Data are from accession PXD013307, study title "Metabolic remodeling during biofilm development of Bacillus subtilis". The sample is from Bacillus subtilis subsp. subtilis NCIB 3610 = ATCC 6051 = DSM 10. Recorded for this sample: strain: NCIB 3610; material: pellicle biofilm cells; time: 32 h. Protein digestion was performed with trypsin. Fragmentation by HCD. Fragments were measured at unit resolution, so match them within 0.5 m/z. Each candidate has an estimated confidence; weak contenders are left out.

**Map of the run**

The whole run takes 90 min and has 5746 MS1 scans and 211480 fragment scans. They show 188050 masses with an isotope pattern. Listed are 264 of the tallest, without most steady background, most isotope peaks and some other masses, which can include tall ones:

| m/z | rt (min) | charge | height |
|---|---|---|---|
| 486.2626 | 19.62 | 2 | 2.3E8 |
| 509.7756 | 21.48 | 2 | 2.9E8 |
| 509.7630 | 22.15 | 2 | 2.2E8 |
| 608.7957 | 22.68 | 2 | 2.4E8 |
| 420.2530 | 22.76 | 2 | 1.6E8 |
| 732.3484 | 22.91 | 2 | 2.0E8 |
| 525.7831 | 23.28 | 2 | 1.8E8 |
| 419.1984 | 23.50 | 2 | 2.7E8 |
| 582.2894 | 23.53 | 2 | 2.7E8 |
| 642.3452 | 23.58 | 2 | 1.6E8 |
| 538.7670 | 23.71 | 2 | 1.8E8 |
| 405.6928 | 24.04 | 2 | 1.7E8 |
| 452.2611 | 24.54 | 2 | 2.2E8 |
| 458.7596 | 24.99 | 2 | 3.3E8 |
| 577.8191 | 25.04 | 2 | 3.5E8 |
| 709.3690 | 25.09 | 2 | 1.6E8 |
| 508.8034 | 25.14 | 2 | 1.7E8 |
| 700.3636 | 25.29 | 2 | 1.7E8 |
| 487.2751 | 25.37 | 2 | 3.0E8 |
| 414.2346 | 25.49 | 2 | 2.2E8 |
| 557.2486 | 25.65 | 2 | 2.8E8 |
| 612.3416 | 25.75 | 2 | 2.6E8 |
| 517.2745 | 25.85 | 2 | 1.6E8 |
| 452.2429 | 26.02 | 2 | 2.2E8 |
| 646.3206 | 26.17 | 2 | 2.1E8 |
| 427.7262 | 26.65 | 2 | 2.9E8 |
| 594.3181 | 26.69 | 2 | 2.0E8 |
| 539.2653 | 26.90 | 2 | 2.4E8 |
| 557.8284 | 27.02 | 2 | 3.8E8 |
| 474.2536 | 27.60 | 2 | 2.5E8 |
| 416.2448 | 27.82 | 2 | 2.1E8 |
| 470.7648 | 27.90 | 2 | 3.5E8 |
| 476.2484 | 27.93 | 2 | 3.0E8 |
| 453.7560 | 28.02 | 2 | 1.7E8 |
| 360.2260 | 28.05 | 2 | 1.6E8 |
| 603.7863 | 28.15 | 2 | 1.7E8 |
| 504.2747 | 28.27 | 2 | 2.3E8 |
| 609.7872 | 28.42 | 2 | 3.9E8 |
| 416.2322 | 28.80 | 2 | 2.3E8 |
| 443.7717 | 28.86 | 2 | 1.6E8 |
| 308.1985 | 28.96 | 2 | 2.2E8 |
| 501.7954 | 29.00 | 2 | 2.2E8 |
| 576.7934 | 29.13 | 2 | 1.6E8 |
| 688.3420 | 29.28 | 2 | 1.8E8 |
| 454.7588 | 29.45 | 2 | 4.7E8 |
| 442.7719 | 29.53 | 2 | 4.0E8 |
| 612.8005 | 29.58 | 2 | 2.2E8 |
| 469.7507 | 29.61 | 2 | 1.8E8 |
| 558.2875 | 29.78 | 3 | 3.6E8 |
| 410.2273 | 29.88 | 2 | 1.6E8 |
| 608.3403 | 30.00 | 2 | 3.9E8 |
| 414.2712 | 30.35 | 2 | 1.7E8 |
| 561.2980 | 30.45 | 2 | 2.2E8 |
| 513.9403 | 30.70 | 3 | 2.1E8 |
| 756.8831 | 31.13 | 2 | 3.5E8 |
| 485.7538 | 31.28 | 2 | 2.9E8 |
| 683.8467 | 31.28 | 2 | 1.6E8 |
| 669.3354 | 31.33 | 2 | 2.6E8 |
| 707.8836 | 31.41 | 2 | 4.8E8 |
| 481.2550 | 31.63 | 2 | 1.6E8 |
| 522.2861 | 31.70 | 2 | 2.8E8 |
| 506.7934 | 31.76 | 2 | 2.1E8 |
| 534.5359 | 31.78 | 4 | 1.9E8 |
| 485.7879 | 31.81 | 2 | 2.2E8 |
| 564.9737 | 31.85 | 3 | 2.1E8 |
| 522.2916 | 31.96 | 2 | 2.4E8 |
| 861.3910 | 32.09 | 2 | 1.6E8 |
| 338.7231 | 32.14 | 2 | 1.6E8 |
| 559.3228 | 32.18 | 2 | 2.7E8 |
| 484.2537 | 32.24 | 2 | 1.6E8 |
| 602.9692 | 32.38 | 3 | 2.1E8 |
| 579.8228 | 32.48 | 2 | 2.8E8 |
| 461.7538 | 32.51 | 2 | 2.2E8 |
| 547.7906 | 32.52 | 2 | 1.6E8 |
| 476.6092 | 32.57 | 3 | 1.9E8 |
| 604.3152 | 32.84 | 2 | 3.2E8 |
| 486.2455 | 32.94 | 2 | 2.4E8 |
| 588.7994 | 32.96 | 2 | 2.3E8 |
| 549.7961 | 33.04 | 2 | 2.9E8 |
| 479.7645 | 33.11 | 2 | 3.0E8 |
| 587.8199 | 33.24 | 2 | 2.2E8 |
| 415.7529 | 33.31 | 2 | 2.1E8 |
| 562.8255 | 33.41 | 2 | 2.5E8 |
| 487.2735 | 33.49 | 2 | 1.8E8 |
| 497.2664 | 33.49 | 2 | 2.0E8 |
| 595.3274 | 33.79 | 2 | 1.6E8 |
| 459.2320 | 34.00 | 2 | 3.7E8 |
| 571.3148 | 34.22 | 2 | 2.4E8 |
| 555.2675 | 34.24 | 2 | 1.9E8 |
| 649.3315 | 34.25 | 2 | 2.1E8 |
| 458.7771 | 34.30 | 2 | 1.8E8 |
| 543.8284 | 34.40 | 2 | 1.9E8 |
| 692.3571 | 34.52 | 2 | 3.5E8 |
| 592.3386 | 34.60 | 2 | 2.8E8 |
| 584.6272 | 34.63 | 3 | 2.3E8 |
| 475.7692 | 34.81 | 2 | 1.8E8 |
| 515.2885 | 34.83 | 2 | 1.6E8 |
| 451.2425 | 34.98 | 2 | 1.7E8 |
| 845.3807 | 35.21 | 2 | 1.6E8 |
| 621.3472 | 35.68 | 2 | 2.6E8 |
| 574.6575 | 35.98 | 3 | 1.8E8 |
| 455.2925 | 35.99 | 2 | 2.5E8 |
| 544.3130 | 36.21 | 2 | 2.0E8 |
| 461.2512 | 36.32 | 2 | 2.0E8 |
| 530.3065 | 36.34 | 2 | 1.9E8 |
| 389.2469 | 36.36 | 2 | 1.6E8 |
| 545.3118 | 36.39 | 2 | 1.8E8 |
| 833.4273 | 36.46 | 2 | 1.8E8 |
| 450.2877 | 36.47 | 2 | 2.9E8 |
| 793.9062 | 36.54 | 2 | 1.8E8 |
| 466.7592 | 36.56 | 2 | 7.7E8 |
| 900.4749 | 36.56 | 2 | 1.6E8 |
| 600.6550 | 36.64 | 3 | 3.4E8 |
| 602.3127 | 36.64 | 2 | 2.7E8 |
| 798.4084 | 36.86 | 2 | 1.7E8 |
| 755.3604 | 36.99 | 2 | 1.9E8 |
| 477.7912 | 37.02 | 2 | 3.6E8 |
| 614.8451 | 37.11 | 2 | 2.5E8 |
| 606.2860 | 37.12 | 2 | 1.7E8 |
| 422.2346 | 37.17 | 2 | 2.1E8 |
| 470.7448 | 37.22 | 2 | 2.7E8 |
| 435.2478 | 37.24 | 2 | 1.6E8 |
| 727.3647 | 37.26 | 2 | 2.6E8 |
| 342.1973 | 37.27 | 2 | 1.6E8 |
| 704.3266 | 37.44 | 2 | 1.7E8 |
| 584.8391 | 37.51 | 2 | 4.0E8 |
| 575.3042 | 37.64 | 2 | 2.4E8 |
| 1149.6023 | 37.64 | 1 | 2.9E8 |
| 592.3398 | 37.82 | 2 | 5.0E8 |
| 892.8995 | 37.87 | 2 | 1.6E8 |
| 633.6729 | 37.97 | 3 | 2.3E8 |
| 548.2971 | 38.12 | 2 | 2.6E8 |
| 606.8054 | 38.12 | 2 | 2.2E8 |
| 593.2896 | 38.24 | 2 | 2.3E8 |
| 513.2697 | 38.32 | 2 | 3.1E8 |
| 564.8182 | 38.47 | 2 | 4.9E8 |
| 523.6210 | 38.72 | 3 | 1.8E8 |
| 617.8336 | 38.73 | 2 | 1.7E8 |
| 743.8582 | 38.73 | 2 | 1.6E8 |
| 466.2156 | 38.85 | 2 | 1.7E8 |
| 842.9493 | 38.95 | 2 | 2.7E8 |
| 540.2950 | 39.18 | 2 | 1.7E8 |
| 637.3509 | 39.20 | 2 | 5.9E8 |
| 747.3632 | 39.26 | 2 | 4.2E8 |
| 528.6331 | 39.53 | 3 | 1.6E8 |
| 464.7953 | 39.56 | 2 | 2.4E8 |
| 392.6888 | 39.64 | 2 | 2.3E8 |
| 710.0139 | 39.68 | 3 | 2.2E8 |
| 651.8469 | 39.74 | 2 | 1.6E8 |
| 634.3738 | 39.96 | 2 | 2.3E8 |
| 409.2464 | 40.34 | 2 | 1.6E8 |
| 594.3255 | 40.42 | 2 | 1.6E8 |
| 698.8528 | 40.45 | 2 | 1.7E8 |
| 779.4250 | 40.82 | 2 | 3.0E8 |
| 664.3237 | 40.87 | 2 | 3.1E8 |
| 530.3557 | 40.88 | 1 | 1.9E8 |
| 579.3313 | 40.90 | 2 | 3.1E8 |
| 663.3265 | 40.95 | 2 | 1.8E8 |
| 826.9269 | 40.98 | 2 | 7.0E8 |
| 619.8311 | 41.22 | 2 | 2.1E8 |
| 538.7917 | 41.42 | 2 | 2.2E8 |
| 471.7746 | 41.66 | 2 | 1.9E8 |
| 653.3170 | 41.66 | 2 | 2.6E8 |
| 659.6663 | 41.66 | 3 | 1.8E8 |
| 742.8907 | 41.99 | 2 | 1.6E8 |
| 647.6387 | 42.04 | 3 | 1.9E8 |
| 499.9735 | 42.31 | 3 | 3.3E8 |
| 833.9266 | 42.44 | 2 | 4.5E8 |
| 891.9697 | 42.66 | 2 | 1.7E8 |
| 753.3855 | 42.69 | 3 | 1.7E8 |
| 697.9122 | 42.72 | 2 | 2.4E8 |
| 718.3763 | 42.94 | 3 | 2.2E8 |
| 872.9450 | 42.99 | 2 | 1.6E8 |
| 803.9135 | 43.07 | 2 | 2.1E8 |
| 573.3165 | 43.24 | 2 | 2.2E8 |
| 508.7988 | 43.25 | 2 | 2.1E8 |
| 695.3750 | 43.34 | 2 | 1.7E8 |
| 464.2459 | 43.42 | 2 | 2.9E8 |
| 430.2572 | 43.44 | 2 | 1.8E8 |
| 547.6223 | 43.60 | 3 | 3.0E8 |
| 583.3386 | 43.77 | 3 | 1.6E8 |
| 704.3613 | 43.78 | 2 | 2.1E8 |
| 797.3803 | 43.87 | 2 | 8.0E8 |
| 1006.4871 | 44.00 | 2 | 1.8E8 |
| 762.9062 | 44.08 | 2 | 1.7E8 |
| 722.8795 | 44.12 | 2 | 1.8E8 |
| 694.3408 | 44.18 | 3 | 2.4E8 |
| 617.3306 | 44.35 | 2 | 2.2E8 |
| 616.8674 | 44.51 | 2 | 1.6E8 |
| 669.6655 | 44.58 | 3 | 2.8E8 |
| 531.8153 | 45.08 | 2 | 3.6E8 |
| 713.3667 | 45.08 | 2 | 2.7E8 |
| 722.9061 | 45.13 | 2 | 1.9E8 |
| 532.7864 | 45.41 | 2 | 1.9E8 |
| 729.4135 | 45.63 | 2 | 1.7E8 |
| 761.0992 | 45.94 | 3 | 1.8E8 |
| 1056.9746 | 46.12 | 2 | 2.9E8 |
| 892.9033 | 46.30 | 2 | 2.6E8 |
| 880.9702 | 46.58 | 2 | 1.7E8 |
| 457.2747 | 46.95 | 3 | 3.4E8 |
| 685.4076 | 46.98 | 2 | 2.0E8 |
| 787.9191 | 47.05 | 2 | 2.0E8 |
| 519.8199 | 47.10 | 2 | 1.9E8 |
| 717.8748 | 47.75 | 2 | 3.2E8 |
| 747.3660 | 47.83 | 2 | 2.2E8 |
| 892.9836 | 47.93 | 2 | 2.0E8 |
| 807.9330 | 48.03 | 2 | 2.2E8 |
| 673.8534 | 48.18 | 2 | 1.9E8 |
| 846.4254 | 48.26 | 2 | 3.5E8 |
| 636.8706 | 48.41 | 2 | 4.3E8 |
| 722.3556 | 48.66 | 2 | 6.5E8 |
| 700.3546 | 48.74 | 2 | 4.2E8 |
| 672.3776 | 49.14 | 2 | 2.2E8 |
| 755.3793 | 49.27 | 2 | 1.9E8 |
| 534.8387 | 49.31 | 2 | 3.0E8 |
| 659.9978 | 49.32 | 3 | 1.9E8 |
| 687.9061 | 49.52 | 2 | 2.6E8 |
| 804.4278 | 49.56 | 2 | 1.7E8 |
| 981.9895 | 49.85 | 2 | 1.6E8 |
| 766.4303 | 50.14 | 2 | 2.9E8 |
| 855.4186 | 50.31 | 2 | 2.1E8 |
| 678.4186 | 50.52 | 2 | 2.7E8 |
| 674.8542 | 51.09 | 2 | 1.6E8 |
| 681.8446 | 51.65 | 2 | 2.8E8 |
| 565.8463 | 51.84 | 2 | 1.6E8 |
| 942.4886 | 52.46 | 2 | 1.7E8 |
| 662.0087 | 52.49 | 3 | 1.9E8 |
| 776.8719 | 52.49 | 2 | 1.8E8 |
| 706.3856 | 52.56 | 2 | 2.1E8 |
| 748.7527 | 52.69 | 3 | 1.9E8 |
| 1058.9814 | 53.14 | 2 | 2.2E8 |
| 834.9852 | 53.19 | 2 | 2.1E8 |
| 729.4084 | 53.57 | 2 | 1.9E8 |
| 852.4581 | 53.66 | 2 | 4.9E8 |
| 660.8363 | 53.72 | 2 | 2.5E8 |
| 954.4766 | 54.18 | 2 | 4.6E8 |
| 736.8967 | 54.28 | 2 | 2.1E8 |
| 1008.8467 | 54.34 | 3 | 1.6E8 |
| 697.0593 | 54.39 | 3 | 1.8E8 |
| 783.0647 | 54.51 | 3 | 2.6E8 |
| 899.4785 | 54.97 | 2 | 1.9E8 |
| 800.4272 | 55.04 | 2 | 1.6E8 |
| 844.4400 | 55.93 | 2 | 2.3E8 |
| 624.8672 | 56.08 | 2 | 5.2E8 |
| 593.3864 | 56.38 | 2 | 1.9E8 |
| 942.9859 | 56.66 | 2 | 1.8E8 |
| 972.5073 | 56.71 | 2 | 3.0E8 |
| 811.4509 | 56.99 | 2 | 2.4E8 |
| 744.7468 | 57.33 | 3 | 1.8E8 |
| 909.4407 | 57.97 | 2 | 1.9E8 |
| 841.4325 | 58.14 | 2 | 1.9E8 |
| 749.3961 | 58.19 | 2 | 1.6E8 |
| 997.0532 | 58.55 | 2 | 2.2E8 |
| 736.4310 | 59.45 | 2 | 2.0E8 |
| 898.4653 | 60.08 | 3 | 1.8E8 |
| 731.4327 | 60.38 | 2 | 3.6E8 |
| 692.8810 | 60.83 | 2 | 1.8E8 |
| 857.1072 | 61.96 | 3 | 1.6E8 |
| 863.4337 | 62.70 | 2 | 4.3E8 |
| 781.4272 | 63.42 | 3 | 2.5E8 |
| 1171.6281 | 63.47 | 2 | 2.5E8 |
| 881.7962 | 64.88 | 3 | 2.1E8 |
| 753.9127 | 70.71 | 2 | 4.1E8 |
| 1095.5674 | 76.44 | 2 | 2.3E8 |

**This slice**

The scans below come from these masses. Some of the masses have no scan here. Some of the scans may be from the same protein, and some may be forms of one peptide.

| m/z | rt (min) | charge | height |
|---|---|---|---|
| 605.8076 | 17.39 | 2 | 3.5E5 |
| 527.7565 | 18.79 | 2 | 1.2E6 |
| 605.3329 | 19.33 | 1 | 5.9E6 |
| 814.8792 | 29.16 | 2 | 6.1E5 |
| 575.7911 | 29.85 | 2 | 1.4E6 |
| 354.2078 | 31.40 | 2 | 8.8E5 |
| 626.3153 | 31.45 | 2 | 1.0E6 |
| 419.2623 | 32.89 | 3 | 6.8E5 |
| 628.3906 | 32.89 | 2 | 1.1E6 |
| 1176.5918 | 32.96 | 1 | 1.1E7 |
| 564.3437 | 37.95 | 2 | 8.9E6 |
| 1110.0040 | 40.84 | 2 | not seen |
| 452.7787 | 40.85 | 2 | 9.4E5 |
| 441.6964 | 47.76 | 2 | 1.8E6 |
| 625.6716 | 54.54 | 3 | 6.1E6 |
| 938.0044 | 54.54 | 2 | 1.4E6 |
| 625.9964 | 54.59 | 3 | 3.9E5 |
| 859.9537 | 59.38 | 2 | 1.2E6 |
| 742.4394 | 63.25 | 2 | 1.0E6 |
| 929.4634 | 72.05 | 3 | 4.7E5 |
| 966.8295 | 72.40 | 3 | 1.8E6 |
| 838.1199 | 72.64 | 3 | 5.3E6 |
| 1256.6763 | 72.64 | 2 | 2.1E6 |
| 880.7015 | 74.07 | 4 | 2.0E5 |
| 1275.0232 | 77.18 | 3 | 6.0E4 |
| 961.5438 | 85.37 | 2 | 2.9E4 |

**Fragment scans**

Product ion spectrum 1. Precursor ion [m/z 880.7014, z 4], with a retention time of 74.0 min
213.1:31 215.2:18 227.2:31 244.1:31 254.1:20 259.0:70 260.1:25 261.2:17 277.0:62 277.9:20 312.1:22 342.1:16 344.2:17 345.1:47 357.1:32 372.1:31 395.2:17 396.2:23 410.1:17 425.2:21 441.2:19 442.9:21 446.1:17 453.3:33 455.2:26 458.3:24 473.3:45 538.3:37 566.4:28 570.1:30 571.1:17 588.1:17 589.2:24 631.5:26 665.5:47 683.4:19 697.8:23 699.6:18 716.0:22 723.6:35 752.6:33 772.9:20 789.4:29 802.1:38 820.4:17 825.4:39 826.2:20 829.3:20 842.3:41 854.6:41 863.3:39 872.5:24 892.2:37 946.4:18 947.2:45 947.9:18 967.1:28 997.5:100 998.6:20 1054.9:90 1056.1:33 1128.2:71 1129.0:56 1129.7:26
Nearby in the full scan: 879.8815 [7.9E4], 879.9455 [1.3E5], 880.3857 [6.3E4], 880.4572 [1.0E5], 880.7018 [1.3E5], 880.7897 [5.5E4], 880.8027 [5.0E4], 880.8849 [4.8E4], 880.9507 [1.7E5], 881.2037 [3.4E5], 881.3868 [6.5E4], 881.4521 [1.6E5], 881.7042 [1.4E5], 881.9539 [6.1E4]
Peptide matches: {"EM(+15.99)LTDQILSAFFDTPIHVLWNQDRPFLTR": "probable"}
Marked peaks:
m/z 277.0: b(2)
m/z 372.1: b(3)-H2O or y(3)-NH3
m/z 395.2: y(6)^2+
m/z 588.1: b(5)-H2O
m/z 631.5: y(15)^3+
m/z 723.6: y(11)^2+
m/z 752.6: y(18)^3+
m/z 772.9: y(12)^2+
m/z 789.4: y(6)
m/z 825.4: y(20)^3+
m/z 829.3: b(7)-H2O
m/z 854.6: b(15)-H2O^2+ or y(21)^3+
m/z 863.3: b(15)^2+
m/z 892.2: y(22)^3+
m/z 946.4: y(15)^2+
m/z 997.5: y(16)^2+
m/z 1054.9: y(17)^2+
m/z 1128.2: y(18)^2+
m/z 1129.7: y(9)-NH3

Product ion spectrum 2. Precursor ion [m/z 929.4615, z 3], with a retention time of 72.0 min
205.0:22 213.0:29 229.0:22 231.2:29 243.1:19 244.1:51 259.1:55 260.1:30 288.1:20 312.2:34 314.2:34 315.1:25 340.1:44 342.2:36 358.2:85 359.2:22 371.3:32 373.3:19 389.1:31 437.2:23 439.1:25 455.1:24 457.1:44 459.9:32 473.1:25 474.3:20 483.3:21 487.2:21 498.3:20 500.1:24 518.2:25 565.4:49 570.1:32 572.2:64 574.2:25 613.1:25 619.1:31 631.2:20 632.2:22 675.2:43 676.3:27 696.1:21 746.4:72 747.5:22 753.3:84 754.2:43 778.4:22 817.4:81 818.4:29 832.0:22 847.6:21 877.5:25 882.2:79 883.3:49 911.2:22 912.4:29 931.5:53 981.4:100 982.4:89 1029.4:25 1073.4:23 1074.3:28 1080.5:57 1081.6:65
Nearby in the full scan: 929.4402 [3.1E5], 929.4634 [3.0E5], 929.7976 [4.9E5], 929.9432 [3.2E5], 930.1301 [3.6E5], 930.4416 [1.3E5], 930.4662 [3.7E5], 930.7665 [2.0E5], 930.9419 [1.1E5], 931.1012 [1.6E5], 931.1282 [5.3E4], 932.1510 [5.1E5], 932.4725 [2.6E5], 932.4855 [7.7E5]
Peptide matches: {"EEVVDPEDIDM(+15.99)LQDLVLAATNEALK": "probable"}
Marked peaks:
m/z 243.1: y(2)-NH3
m/z 259.1: b(2)
m/z 260.1: y(2)
m/z 340.1: b(3)-H2O
m/z 358.2: b(3)
m/z 359.2: b(3) isotope
m/z 439.1: b(4)-H2O
m/z 457.1: b(4)
m/z 572.2: b(5)
m/z 574.2: y(5)
m/z 675.2: y(6)
m/z 746.4: y(7)
m/z 747.5: y(7) isotope
m/z 817.4: y(8)
m/z 818.4: y(8) isotope

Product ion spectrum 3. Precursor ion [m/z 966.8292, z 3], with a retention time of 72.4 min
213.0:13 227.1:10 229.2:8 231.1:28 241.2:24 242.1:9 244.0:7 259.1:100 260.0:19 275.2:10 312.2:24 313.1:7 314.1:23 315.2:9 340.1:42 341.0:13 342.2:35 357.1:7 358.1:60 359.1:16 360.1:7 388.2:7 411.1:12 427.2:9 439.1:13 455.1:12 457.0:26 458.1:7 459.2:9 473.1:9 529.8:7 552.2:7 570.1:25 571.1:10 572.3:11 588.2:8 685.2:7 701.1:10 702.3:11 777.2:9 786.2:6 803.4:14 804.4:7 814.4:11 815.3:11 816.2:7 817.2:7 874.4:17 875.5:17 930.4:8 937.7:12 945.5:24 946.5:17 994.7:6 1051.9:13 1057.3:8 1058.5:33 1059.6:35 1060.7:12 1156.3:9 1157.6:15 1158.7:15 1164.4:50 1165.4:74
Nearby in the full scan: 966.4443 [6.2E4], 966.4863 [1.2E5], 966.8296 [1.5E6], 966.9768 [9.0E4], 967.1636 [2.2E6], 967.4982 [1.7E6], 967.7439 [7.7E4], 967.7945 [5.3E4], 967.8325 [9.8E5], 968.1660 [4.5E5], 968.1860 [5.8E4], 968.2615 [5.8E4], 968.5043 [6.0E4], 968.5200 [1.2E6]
Relative to scan 2, this peptide measures about 112.10 Da heavier. Shared peaks include scan 2's b(2), b(3) and b(5).
Peptide matches: {"EEVVDPEDIDMLQDLVLAATNEALKK": "confident"}
Marked peaks:
m/z 229.2: b(4)^2+
m/z 231.1: a(2)
m/z 259.1: b(2)
m/z 275.2: y(2)
m/z 340.1: b(3)-H2O
m/z 358.1: b(3)
m/z 359.1: b(3) isotope
m/z 388.2: y(3)
m/z 439.1: b(4)-H2O
m/z 459.2: y(4)
m/z 529.8: y(10)^2+
m/z 572.3: b(5)
m/z 588.2: y(5)
m/z 701.1: y(19)^3+
m/z 702.3: y(6)
m/z 803.4: y(7)
m/z 804.4: y(7) isotope
m/z 814.4: y(15)^2+
m/z 874.4: y(8)
m/z 945.5: y(9)
m/z 946.5: y(9) isotope
m/z 1058.5: y(10)
m/z 1156.3: b(21)^2+
m/z 1157.6: y(11)
m/z 1164.4: y(21)^2+

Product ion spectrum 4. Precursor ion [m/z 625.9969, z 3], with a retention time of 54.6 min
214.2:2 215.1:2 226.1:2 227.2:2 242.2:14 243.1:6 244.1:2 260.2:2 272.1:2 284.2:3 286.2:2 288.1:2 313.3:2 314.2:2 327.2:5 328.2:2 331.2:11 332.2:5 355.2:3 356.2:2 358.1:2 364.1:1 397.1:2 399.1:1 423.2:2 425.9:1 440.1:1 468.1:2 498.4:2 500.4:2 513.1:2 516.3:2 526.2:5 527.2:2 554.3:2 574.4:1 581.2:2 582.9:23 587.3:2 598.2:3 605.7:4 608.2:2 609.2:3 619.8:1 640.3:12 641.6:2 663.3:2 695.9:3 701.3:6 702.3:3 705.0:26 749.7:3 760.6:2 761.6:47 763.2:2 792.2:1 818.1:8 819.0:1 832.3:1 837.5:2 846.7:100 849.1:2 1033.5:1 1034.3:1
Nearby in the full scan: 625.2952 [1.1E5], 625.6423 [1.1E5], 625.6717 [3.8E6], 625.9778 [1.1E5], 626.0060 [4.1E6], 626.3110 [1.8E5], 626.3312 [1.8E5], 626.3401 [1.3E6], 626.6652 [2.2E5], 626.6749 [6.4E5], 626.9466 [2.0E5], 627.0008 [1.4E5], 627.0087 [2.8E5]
Peptide matches: unidentified

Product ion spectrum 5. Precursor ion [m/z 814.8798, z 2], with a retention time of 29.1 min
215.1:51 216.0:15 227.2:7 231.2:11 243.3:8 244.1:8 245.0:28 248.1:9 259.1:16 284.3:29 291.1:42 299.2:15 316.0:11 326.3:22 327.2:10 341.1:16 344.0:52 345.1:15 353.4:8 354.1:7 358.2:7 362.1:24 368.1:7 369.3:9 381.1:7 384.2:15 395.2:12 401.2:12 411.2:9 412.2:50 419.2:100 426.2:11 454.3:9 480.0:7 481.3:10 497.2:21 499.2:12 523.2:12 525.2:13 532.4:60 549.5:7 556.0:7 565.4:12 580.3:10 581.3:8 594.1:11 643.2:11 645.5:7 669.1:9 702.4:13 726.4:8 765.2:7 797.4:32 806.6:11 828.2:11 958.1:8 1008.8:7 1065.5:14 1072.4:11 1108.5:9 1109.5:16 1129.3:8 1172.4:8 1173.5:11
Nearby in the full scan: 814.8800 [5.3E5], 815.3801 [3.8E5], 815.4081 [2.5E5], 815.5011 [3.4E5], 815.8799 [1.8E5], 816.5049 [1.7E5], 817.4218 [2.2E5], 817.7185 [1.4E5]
Peptide matches: {"VDEITNETM(+15.99)GQFTK": "confident"}
Marked peaks:
m/z 215.1: b(2)
m/z 231.2: y(2)-NH3
m/z 248.1: y(2)
m/z 316.0: a(3)
m/z 326.3: b(3)-H2O
m/z 344.0: b(3)
m/z 395.2: y(3)
m/z 523.2: y(4)
m/z 580.3: y(5)
m/z 643.2: y(11)^2+
m/z 828.2: y(7)
m/z 1172.4: y(10)

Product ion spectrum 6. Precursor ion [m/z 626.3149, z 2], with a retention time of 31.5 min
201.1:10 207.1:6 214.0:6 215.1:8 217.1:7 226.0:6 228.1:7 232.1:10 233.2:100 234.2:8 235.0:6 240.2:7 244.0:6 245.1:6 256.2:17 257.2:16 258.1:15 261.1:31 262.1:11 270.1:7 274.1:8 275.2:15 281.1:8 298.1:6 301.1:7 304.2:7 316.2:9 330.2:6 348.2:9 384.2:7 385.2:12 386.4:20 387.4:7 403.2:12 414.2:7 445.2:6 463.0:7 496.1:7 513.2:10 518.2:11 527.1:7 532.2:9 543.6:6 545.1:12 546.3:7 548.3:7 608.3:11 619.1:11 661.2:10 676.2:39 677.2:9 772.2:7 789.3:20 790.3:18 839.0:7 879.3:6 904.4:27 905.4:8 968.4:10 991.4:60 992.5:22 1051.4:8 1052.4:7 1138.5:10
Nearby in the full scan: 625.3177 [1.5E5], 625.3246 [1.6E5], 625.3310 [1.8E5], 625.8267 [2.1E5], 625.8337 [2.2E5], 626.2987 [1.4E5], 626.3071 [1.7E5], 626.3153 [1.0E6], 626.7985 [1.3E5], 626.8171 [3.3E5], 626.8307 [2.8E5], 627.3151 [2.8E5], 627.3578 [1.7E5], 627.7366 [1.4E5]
Peptide matches: {"FLSDLGTDQQK": "confident"}
Marked peaks:
m/z 233.2: a(2)
m/z 244.0: b(2)-NH3
m/z 261.1: b(2)
m/z 275.2: y(2)
m/z 330.2: b(3)-H2O
m/z 348.2: b(3)
m/z 385.2: y(3)-H2O
m/z 403.2: y(3)
m/z 445.2: b(4)-H2O
m/z 463.0: b(4)
m/z 496.1: y(9)^2+
m/z 518.2: y(4)
m/z 548.3: a(5)
m/z 619.1: y(5)
m/z 676.2: y(6)
m/z 677.2: y(6) isotope
m/z 789.3: y(7)
m/z 904.4: y(8)
m/z 905.4: y(8) isotope
m/z 991.4: y(9)
m/z 992.5: y(9) isotope

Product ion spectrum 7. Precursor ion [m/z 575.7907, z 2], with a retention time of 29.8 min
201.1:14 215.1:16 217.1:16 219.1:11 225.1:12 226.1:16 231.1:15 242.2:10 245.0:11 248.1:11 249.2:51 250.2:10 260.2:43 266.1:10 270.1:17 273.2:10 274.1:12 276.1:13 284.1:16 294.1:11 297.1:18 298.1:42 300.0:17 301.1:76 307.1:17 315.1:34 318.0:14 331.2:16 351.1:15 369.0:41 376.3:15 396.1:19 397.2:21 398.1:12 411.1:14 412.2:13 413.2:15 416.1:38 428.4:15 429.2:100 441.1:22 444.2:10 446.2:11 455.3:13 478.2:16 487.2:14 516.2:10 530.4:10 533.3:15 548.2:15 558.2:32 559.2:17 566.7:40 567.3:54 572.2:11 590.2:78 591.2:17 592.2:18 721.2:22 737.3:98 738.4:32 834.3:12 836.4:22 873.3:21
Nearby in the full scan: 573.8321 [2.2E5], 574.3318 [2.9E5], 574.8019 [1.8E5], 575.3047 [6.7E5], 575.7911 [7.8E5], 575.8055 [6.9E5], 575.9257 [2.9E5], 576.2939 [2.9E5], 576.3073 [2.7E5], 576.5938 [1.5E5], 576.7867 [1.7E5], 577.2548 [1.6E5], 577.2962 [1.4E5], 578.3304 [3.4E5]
Peptide matches: {"QGEVFGSGEIK": "confident"}
Marked peaks:
m/z 260.2: y(2)
m/z 297.1: b(3)-H2O
m/z 298.1: b(3)-NH3
m/z 315.1: b(3)
m/z 369.0: y(7)^2+
m/z 396.1: b(4)-H2O
m/z 397.2: b(4)-NH3
m/z 429.2: y(4)-NH3
m/z 446.2: y(4)
m/z 533.3: y(5)
m/z 566.7: parent-H2O^2+
m/z 590.2: y(6)
m/z 591.2: y(6) isotope
m/z 737.3: y(7)
m/z 738.4: y(7) isotope
m/z 836.4: y(8)

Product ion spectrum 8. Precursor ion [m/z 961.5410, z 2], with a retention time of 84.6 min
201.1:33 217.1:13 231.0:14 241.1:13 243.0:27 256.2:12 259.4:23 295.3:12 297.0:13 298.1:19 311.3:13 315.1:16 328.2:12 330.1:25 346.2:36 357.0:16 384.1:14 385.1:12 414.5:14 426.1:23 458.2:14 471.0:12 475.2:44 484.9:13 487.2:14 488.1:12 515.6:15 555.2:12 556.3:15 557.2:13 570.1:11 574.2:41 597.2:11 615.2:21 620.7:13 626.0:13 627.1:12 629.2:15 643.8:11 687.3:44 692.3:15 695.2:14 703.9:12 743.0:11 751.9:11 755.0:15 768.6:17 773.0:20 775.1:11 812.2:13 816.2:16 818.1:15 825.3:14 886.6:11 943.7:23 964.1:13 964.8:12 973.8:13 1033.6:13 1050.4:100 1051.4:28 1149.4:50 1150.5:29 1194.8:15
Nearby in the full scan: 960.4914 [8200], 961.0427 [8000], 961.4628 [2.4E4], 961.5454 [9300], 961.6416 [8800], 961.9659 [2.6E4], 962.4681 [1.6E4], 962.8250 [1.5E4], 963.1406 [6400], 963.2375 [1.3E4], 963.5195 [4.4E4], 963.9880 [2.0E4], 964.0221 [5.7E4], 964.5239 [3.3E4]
Peptide matches: no reliable match

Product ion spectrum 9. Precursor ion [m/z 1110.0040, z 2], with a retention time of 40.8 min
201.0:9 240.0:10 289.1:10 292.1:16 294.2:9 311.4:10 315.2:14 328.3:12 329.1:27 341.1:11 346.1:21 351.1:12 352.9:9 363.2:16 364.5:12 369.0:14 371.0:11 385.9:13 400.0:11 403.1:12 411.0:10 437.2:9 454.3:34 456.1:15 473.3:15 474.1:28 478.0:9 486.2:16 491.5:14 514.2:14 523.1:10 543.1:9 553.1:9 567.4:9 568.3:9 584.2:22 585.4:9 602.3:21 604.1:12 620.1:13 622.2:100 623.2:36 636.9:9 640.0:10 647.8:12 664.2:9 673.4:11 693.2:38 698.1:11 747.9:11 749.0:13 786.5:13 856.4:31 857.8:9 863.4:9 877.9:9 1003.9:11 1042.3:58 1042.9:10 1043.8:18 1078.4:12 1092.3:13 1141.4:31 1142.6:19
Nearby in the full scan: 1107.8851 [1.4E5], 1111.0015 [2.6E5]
Peptide matches: {"EAYQQC(+57.02)GQIVGEYAPAC(+57.02)FK": "confident"}
Marked peaks:
m/z 201.0: b(2)
m/z 294.2: y(2)
m/z 346.1: b(3)-H2O
m/z 454.3: y(3)
m/z 474.1: b(4)-H2O
m/z 620.1: b(5)
m/z 622.2: y(5)
m/z 623.2: y(5) isotope
m/z 693.2: y(6)
m/z 856.4: y(7)
m/z 1042.3: y(9)
m/z 1078.4: b(9)
m/z 1141.4: y(10)
m/z 1142.6: y(10) isotope

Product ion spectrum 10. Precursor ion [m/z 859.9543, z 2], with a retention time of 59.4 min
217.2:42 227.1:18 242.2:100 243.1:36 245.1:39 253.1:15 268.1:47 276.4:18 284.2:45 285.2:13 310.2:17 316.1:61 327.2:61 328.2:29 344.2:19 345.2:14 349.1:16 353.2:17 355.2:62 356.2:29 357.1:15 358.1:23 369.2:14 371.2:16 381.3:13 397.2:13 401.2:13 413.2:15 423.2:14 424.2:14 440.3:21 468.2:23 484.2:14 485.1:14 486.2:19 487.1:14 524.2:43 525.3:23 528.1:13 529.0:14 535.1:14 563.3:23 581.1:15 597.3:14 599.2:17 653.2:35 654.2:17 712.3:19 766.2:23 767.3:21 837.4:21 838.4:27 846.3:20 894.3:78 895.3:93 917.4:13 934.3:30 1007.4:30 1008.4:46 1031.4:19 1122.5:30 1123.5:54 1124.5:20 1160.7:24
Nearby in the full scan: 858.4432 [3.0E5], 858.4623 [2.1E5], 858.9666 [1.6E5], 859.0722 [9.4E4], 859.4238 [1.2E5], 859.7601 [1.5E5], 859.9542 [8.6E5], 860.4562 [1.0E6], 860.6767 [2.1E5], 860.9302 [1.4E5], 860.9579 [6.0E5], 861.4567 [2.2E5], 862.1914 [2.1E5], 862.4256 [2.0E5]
Peptide matches: {"AIGLLEDLGAIEYADR": "confident"}
Marked peaks:
m/z 242.2: b(3)
m/z 327.2: a(4)
m/z 355.2: b(4)
m/z 440.3: a(5)
m/z 468.2: b(5)
m/z 524.2: y(4)
m/z 597.3: b(6)
m/z 653.2: y(5)
m/z 654.2: y(5) isotope
m/z 712.3: b(7)
m/z 766.2: y(6)
m/z 837.4: y(7)
m/z 894.3: y(8)
m/z 1007.4: y(9)
m/z 1122.5: y(10)

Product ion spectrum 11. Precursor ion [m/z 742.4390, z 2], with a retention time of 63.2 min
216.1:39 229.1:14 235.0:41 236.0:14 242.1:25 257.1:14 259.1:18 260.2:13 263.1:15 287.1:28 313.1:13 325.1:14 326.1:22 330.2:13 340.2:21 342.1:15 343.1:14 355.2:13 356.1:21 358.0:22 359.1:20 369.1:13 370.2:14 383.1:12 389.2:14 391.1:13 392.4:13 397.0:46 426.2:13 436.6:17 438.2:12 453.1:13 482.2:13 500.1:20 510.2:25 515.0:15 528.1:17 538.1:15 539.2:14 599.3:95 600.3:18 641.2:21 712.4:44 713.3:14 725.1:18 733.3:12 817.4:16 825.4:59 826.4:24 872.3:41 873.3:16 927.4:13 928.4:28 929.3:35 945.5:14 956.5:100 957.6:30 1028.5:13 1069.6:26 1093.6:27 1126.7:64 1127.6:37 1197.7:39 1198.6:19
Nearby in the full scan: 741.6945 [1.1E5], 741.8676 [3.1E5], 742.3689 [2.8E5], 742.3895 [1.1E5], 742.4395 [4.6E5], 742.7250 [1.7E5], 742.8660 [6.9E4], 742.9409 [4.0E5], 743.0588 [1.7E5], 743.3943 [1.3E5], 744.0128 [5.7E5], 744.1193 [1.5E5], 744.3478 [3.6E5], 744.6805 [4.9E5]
Peptide matches: {"TGGAAGLMLLPILTR": "confident"}
Marked peaks:
m/z 216.1: b(3)
m/z 259.1: a(4) or y(2)-NH3
m/z 287.1: b(4)
m/z 330.2: a(5)
m/z 340.2: b(5)-H2O
m/z 358.0: b(5)
m/z 389.2: y(3)
m/z 510.2: b(7)-H2O
m/z 528.1: b(7)
m/z 599.3: y(5)
m/z 600.3: y(5) isotope
m/z 641.2: b(8)-H2O
m/z 712.4: y(6)
m/z 713.3: y(6) isotope
m/z 733.3: parent-H2O^2+
m/z 825.4: y(7)
m/z 826.4: y(7) isotope
m/z 956.5: y(8)
m/z 957.6: y(8) isotope
m/z 1069.6: y(9)
m/z 1126.7: y(10)
m/z 1127.6: y(10) isotope
m/z 1197.7: y(11)
m/z 1198.6: y(11) isotope

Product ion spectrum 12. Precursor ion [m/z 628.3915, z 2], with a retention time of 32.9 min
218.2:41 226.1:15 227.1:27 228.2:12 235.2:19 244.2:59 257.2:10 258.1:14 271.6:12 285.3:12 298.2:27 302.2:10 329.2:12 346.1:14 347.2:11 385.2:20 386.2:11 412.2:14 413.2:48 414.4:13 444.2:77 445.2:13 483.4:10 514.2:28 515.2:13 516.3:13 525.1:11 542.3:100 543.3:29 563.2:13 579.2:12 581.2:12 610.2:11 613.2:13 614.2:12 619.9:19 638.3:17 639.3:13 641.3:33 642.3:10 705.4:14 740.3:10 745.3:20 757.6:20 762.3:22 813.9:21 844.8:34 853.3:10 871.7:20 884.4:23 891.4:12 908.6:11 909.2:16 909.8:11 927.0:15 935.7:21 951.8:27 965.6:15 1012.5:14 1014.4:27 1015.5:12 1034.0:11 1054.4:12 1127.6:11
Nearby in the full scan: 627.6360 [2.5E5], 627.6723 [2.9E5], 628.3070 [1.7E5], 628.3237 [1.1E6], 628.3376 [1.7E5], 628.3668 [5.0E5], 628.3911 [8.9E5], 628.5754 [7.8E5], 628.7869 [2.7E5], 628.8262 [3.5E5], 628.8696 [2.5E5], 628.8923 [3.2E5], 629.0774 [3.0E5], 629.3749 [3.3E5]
Peptide matches: {"KIGLVSAALQQK": "confident"}
Marked peaks:
m/z 257.2: y(2)-H2O
m/z 258.1: y(2)-NH3
m/z 385.2: y(3)-H2O
m/z 412.2: b(4)
m/z 483.4: a(5)
m/z 516.3: y(4)
m/z 581.2: b(6)-NH3
m/z 641.3: y(6)-NH3 or a(7)
m/z 740.3: b(8)
m/z 745.3: y(7)
m/z 853.3: b(9)
m/z 1014.4: y(10)
m/z 1015.5: y(10) isotope
m/z 1127.6: y(11)

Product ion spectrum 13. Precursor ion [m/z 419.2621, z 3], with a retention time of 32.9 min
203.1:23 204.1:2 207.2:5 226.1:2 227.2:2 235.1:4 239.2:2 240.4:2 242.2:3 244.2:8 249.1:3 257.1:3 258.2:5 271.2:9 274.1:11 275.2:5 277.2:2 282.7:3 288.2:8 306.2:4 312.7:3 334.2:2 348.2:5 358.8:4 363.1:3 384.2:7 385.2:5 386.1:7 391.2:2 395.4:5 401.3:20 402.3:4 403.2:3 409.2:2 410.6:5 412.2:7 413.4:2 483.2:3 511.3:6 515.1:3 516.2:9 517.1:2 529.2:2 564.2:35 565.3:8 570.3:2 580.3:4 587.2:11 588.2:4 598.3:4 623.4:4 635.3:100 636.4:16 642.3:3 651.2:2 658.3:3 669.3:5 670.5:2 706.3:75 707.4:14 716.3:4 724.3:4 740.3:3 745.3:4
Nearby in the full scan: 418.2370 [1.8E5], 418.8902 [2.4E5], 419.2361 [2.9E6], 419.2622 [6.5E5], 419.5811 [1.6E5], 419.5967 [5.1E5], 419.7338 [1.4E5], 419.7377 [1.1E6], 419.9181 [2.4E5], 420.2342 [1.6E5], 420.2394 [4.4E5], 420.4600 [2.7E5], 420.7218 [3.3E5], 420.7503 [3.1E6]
The same neutral mass as scan 12, at another charge and at about the same time. Shared peaks include that scan's b(4), b(8), y(4) and y(7).
Peptide matches: {"KIGLVSAALQQK": "confident"}
Marked peaks:
m/z 257.1: y(2)-H2O
m/z 271.2: a(3)
m/z 386.1: y(3)-NH3
m/z 412.2: b(4)
m/z 413.4: b(4) isotope
m/z 511.3: b(5)
m/z 516.2: y(4)
m/z 517.1: y(4) isotope
m/z 564.2: y(11)^2+
m/z 587.2: y(5)
m/z 588.2: y(5) isotope
m/z 598.3: b(6)
m/z 658.3: y(6)
m/z 669.3: b(7)
m/z 740.3: b(8)
m/z 745.3: y(7)

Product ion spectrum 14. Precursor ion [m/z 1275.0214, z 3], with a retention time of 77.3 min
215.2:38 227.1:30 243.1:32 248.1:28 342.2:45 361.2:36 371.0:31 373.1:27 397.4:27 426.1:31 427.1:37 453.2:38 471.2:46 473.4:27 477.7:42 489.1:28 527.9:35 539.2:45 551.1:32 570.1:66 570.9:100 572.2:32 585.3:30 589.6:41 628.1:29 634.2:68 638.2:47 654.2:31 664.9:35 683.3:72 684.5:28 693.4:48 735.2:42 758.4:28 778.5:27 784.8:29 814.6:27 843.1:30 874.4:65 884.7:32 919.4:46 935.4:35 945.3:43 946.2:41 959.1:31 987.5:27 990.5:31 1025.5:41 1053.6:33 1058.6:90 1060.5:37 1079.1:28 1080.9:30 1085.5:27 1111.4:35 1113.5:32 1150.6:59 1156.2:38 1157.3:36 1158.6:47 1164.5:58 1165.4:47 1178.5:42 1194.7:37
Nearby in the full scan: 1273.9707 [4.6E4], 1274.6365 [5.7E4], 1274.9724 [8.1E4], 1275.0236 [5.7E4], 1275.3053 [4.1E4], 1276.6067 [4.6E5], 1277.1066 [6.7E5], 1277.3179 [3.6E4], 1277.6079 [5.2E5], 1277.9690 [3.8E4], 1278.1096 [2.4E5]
Peptide matches: {"EILDVIIKEEVVDPEDIDMLQDLVLAATNEALKK picked at isotope +1": "probable"}
Marked peaks:
m/z 215.2: a(2)
m/z 243.1: b(2)
m/z 471.2: b(4)
m/z 473.4: y(9)^2+
m/z 683.3: b(6)
m/z 684.5: b(6) isotope
m/z 778.5: b(7)-H2O
m/z 874.4: y(8)
m/z 945.3: y(9)
m/z 1053.6: b(9)
m/z 1058.6: y(10)
m/z 1164.5: y(21)^2+ or b(10)-H2O

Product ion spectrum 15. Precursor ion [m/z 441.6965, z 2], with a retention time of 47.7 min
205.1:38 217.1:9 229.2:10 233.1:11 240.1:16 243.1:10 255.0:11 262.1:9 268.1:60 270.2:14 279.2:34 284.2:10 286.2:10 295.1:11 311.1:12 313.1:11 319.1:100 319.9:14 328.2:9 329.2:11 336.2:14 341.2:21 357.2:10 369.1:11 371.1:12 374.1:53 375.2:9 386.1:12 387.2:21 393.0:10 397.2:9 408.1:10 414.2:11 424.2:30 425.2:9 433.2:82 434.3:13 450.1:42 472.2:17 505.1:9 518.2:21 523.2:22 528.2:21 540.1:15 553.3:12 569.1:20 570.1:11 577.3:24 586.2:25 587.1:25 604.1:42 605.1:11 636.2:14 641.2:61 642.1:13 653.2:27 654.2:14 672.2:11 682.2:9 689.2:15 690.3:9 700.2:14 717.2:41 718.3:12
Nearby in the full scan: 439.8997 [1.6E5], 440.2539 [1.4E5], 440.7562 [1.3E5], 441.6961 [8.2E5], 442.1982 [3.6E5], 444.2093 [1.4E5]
Peptide matches: {"GM(+15.99)NMPGLF": "likely", "GMNM(+15.99)PGLF": "unlikely"}
Too few site-determining ions to place the modification firmly.
Marked peaks for the leading candidate:
m/z 205.1: b(2)
m/z 279.2: y(2)
m/z 319.1: b(3)
m/z 336.2: y(3)
m/z 433.2: y(4)
m/z 434.3: y(4) isotope
m/z 450.1: b(4)
m/z 586.2: b(6)-H2O
m/z 604.1: b(6)
m/z 605.1: b(6) isotope
m/z 717.2: b(7)
m/z 718.3: b(7) isotope

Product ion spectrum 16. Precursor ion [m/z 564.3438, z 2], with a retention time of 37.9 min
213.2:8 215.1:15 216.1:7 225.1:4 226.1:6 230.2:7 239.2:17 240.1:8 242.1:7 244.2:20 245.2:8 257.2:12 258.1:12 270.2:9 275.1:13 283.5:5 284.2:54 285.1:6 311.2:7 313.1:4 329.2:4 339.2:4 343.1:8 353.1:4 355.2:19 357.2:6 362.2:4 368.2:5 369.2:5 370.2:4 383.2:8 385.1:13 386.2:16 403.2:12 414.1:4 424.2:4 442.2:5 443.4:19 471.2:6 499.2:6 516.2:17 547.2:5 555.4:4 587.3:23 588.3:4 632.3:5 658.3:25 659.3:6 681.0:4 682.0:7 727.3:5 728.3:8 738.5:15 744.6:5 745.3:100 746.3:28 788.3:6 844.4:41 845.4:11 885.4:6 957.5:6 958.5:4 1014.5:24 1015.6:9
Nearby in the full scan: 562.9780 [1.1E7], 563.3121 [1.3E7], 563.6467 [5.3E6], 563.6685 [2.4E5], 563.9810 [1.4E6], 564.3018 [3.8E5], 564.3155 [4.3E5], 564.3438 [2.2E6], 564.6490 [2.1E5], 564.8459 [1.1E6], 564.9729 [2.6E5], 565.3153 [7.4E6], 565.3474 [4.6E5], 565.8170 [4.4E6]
Relative to scan 13, the neutral mass is about 128.09 Da lighter. Shared peaks include that scan's y(4), y(5), y(6) and y(7). Shifted by that mass: that scan's b(4) to 284.2 (b(3) here), b(5) to 383.2 (b(4) here).
Peptide matches: {"IGLVSAALQQK": "confident"}
Marked peaks:
m/z 257.2: y(2)-H2O
m/z 258.1: y(2)-NH3
m/z 275.1: y(2)
m/z 284.2: b(3)
m/z 355.2: a(4)
m/z 383.2: b(4)
m/z 385.1: y(3)-H2O
m/z 386.2: y(3)-NH3
m/z 403.2: y(3)
m/z 442.2: a(5)
m/z 516.2: y(4)
m/z 555.4: parent-H2O^2+
m/z 587.3: y(5)
m/z 588.3: y(5) isotope
m/z 658.3: y(6)
m/z 659.3: y(6) isotope
m/z 728.3: y(7)-NH3
m/z 745.3: y(7)
m/z 746.3: y(7) isotope
m/z 844.4: y(8)
m/z 845.4: y(8) isotope
m/z 957.5: y(9)
m/z 958.5: y(9) isotope
m/z 1014.5: y(10)
m/z 1015.6: y(10) isotope

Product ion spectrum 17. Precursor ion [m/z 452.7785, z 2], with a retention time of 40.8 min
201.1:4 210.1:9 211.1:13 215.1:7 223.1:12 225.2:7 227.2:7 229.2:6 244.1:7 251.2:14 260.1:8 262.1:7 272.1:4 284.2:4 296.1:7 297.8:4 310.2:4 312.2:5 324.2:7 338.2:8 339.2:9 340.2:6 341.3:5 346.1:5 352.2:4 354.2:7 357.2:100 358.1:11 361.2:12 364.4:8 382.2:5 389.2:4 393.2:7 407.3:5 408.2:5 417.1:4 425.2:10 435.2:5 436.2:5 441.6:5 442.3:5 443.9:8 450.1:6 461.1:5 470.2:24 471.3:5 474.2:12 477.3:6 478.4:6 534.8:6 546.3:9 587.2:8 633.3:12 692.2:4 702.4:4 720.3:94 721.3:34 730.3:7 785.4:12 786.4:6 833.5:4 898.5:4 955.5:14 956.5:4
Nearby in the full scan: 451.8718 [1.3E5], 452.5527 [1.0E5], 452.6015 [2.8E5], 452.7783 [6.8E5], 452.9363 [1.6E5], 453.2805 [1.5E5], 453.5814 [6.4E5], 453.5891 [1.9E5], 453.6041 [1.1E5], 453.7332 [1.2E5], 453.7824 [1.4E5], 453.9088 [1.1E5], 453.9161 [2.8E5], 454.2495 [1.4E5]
Peptide matches: {"ALSYLPLK": "probable"}
Marked peaks:
m/z 244.1: a(3)
m/z 260.1: y(2)
m/z 272.1: b(3)
m/z 339.2: y(3)-H2O
m/z 357.2: y(3)
m/z 358.1: y(3) isotope
m/z 435.2: b(4)
m/z 470.2: y(4)
m/z 471.3: y(4) isotope
m/z 633.3: y(5)
m/z 702.4: y(6)-H2O
m/z 720.3: y(6)
m/z 721.3: y(6) isotope
m/z 833.5: y(7)

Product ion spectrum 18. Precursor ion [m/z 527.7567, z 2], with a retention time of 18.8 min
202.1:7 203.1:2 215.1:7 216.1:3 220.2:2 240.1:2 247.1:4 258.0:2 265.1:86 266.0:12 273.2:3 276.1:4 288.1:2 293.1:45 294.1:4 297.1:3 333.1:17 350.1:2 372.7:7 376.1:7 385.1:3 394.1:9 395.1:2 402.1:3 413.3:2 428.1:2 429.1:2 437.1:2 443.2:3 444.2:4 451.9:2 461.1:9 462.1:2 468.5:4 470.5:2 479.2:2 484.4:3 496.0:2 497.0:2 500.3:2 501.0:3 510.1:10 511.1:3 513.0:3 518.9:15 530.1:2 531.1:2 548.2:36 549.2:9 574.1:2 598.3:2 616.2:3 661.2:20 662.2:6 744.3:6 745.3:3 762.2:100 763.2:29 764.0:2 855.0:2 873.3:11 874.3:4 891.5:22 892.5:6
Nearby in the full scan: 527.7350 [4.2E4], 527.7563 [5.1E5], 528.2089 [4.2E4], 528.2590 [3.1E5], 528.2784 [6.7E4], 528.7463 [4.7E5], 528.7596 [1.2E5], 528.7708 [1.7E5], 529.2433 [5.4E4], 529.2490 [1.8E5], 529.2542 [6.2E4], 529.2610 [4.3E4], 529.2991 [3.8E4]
Peptide matches: {"YETLSQGEK": "confident"}
Marked peaks:
m/z 258.0: y(2)-H2O
m/z 265.1: a(2)
m/z 276.1: y(2)
m/z 293.1: b(2)
m/z 333.1: y(3)
m/z 376.1: b(3)-H2O
m/z 394.1: b(3)
m/z 395.1: b(3) isotope
m/z 443.2: y(4)-H2O
m/z 444.2: y(4)-NH3
m/z 461.1: y(4)
m/z 462.1: y(4) isotope
m/z 479.2: a(4)
m/z 518.9: parent-H2O^2+
m/z 530.1: y(5)-H2O
m/z 548.2: y(5)
m/z 549.2: y(5) isotope
m/z 661.2: y(6)
m/z 662.2: y(6) isotope
m/z 744.3: y(7)-H2O
m/z 762.2: y(7)
m/z 763.2: y(7) isotope
m/z 873.3: y(8)-H2O
m/z 891.5: y(8)
m/z 892.5: y(8) isotope

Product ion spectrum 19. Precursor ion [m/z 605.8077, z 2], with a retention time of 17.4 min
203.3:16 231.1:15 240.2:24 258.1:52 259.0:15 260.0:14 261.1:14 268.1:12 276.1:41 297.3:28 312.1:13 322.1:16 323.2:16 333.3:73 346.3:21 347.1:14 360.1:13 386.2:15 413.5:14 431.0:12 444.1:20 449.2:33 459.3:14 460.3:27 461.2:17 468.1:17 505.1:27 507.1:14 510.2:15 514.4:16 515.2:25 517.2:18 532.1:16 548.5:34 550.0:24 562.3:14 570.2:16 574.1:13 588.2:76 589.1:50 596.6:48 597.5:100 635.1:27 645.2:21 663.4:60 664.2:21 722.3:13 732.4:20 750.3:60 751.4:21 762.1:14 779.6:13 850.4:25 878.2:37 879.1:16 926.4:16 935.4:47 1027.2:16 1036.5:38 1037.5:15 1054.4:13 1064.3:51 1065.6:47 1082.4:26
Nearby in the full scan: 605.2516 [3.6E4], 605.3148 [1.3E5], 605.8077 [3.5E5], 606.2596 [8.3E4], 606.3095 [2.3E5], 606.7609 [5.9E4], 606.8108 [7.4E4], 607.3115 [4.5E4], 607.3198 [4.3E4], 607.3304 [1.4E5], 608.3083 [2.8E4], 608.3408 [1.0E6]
Relative to scan 18, this peptide measures about 156.10 Da heavier. Shared peaks include scan 18's y(2), y(3) and y(5). Shifted by that mass: scan 18's b(2) to 449.2 (b(3) here), b(3) to 550.0 (b(4) here).
Peptide matches: {"RYETLSQGEK": "confident"}
Marked peaks:
m/z 276.1: y(2)
m/z 333.3: y(3)
m/z 444.1: y(4)-NH3
m/z 449.2: b(3)
m/z 532.1: b(4)-H2O
m/z 548.5: y(5)
m/z 550.0: b(4)
m/z 596.6: parent-H2O^2+
m/z 645.2: b(5)-H2O
m/z 663.4: b(5)
m/z 732.4: b(6)-H2O
m/z 750.3: b(6)
m/z 751.4: b(6) isotope
m/z 878.2: b(7)
m/z 879.1: b(7) isotope
m/z 935.4: b(8)
m/z 1054.4: y(9)
m/z 1064.3: b(9)

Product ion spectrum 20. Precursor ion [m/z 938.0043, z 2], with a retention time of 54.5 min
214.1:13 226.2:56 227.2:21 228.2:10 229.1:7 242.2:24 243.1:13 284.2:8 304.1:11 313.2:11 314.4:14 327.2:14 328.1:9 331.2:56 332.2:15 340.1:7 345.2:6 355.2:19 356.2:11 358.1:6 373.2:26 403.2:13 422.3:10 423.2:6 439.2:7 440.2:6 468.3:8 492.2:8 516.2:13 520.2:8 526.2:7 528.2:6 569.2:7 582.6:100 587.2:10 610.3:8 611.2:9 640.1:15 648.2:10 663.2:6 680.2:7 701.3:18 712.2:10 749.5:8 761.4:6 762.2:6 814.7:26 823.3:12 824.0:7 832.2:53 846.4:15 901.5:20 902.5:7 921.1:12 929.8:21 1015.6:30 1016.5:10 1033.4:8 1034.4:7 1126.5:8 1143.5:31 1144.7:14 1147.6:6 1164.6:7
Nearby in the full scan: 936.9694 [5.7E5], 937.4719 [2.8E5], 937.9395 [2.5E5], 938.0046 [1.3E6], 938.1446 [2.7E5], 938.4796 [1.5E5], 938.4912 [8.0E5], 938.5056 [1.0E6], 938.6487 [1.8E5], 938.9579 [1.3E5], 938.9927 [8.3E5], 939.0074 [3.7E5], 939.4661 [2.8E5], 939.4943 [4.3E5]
Against scan 10, this peptide measures about 156.10 Da heavier. Shared peaks include scan 10's b(3), b(4), b(5) and b(7). Shifted by that mass: scan 10's y(4) to 680.2 (y(5) here).
Peptide matches: {"AIGLLEDLGAIEYADRR": "confident"}
Marked peaks:
m/z 214.1: a(3)
m/z 242.2: b(3)
m/z 313.2: y(2)-H2O
m/z 327.2: a(4)
m/z 331.2: y(2)
m/z 355.2: b(4)
m/z 468.3: b(5)
m/z 569.2: a(6)
m/z 582.6: y(10)^2+
m/z 640.1: y(11)^2+
m/z 663.2: y(5)-NH3
m/z 680.2: y(5)
m/z 712.2: b(7)
m/z 1033.4: y(9)-NH3

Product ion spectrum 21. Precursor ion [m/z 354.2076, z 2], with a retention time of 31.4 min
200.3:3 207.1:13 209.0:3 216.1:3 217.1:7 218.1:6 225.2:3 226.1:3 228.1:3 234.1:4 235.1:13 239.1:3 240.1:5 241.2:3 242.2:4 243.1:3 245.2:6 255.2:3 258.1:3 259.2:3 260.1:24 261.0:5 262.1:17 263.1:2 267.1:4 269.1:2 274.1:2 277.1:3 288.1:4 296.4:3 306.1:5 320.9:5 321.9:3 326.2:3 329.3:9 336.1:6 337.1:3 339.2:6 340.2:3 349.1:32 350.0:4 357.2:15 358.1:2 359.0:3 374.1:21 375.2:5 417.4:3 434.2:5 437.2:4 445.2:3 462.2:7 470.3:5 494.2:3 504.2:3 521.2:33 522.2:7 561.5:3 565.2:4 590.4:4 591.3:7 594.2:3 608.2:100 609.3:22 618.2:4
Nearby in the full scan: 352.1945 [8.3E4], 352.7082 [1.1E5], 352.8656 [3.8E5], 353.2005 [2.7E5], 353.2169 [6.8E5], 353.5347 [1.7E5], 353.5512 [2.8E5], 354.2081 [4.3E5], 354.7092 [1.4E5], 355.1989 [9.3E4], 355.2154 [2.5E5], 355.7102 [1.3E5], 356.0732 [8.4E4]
Peptide matches: unidentified

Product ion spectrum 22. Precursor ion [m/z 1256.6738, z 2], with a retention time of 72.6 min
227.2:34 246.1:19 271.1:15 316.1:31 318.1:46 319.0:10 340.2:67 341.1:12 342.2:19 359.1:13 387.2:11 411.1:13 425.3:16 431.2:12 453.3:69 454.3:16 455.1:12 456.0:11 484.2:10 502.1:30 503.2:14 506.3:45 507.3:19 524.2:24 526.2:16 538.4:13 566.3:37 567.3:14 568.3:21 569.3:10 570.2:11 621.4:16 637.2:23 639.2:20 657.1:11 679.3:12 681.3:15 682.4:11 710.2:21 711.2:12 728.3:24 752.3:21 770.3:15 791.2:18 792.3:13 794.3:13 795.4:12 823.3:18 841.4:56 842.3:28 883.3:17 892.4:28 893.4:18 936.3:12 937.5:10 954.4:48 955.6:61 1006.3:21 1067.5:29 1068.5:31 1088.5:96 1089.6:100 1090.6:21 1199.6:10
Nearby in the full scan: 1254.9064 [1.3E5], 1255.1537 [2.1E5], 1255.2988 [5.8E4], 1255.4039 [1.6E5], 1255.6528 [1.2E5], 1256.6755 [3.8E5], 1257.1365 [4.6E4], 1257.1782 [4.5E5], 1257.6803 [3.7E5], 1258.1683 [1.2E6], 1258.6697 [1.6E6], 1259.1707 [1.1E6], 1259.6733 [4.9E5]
Peptide matches: {"ALMADPELLILDEPVTGLDFIAR": "confident"}
Marked peaks:
m/z 246.1: y(2)
m/z 316.1: b(3)
m/z 359.1: y(3) or a(4)
m/z 387.2: b(4)
m/z 484.2: b(5)-H2O
m/z 502.1: b(5)
m/z 506.3: y(4)
m/z 507.3: y(4) isotope
m/z 621.4: y(5)
m/z 710.2: b(7)-H2O
m/z 711.2: b(7)-H2O isotope
m/z 728.3: b(7)
m/z 791.2: y(7)
m/z 823.3: b(8)-H2O
m/z 841.4: b(8)
m/z 842.3: b(8) isotope
m/z 892.4: y(8)
m/z 893.4: y(8) isotope
m/z 936.3: b(9)-H2O
m/z 954.4: b(9)
m/z 1067.5: b(10)
m/z 1088.5: y(10)
m/z 1199.6: y(11)-H2O

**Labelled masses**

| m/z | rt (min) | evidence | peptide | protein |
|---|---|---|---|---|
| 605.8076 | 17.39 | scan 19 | RYETLSQGEK | ylmA |
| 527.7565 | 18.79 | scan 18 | YETLSQGEK | ylmA |
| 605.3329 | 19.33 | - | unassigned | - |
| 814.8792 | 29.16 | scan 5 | VDEITNETM(+15.99)GQFTK | yaaK |
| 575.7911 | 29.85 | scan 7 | QGEVFGSGEIK | ylmA |
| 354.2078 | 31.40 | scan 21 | unassigned | - |
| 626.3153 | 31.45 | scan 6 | FLSDLGTDQQK | yisP |
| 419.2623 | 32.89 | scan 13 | KIGLVSAALQQK | ylmA |
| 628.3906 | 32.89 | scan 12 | KIGLVSAALQQK | ylmA |
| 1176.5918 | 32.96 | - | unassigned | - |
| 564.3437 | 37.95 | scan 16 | IGLVSAALQQK | ylmA |
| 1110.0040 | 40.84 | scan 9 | EAYQQC(+57.02)GQIVGEYAPAC(+57.02)FK | yisP |
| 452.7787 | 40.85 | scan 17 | ALSYLPLK | yisP |
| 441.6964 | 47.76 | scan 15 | GM(+15.99)NMPGLF (site uncertain) | yaaK |
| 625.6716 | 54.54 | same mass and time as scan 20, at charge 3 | AIGLLEDLGAIEYADRR | ylmA |
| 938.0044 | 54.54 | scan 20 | AIGLLEDLGAIEYADRR | ylmA |
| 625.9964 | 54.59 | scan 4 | unassigned | - |
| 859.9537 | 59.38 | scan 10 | AIGLLEDLGAIEYADR | ylmA |
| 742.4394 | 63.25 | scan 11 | TGGAAGLMLLPILTR | yisP |
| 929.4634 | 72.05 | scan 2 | EEVVDPEDIDM(+15.99)LQDLVLAATNEALK | yaaK |
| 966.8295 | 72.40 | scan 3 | EEVVDPEDIDMLQDLVLAATNEALKK | yaaK |
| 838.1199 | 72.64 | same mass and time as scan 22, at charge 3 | ALMADPELLILDEPVTGLDFIAR | ylmA |
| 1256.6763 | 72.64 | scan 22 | ALMADPELLILDEPVTGLDFIAR | ylmA |
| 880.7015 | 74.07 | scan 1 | EM(+15.99)LTDQILSAFFDTPIHVLWNQDRPFLTR | ylmA |
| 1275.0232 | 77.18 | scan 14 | EILDVIIKEEVVDPEDIDMLQDLVLAATNEALKK picked at isotope +1 | yaaK |
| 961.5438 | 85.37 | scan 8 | unassigned | - |

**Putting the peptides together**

- Scans 1, 7, 10, 12, 13, 16, 18, 19, 20 and 22: 9 peptides of Uncharacterized ABC transporter ATP-binding protein YlmA (ylmA, O31723). These scans cover residues 78-89, 122-147, 155-177 and 218-257 of its 264 residues.
- Scans 2, 3, 5, 14 and 15: 5 peptides of Nucleoid-associated protein YaaK (yaaK, P24281). These scans cover residues 52-107 of its 107 residues.
- Scans 6, 9, 11 and 17: 4 peptides of Farnesyl diphosphate phosphatase YisP (yisP, O06728). These scans cover residues 6-32, 121-135 and 157-167 of its 267 residues.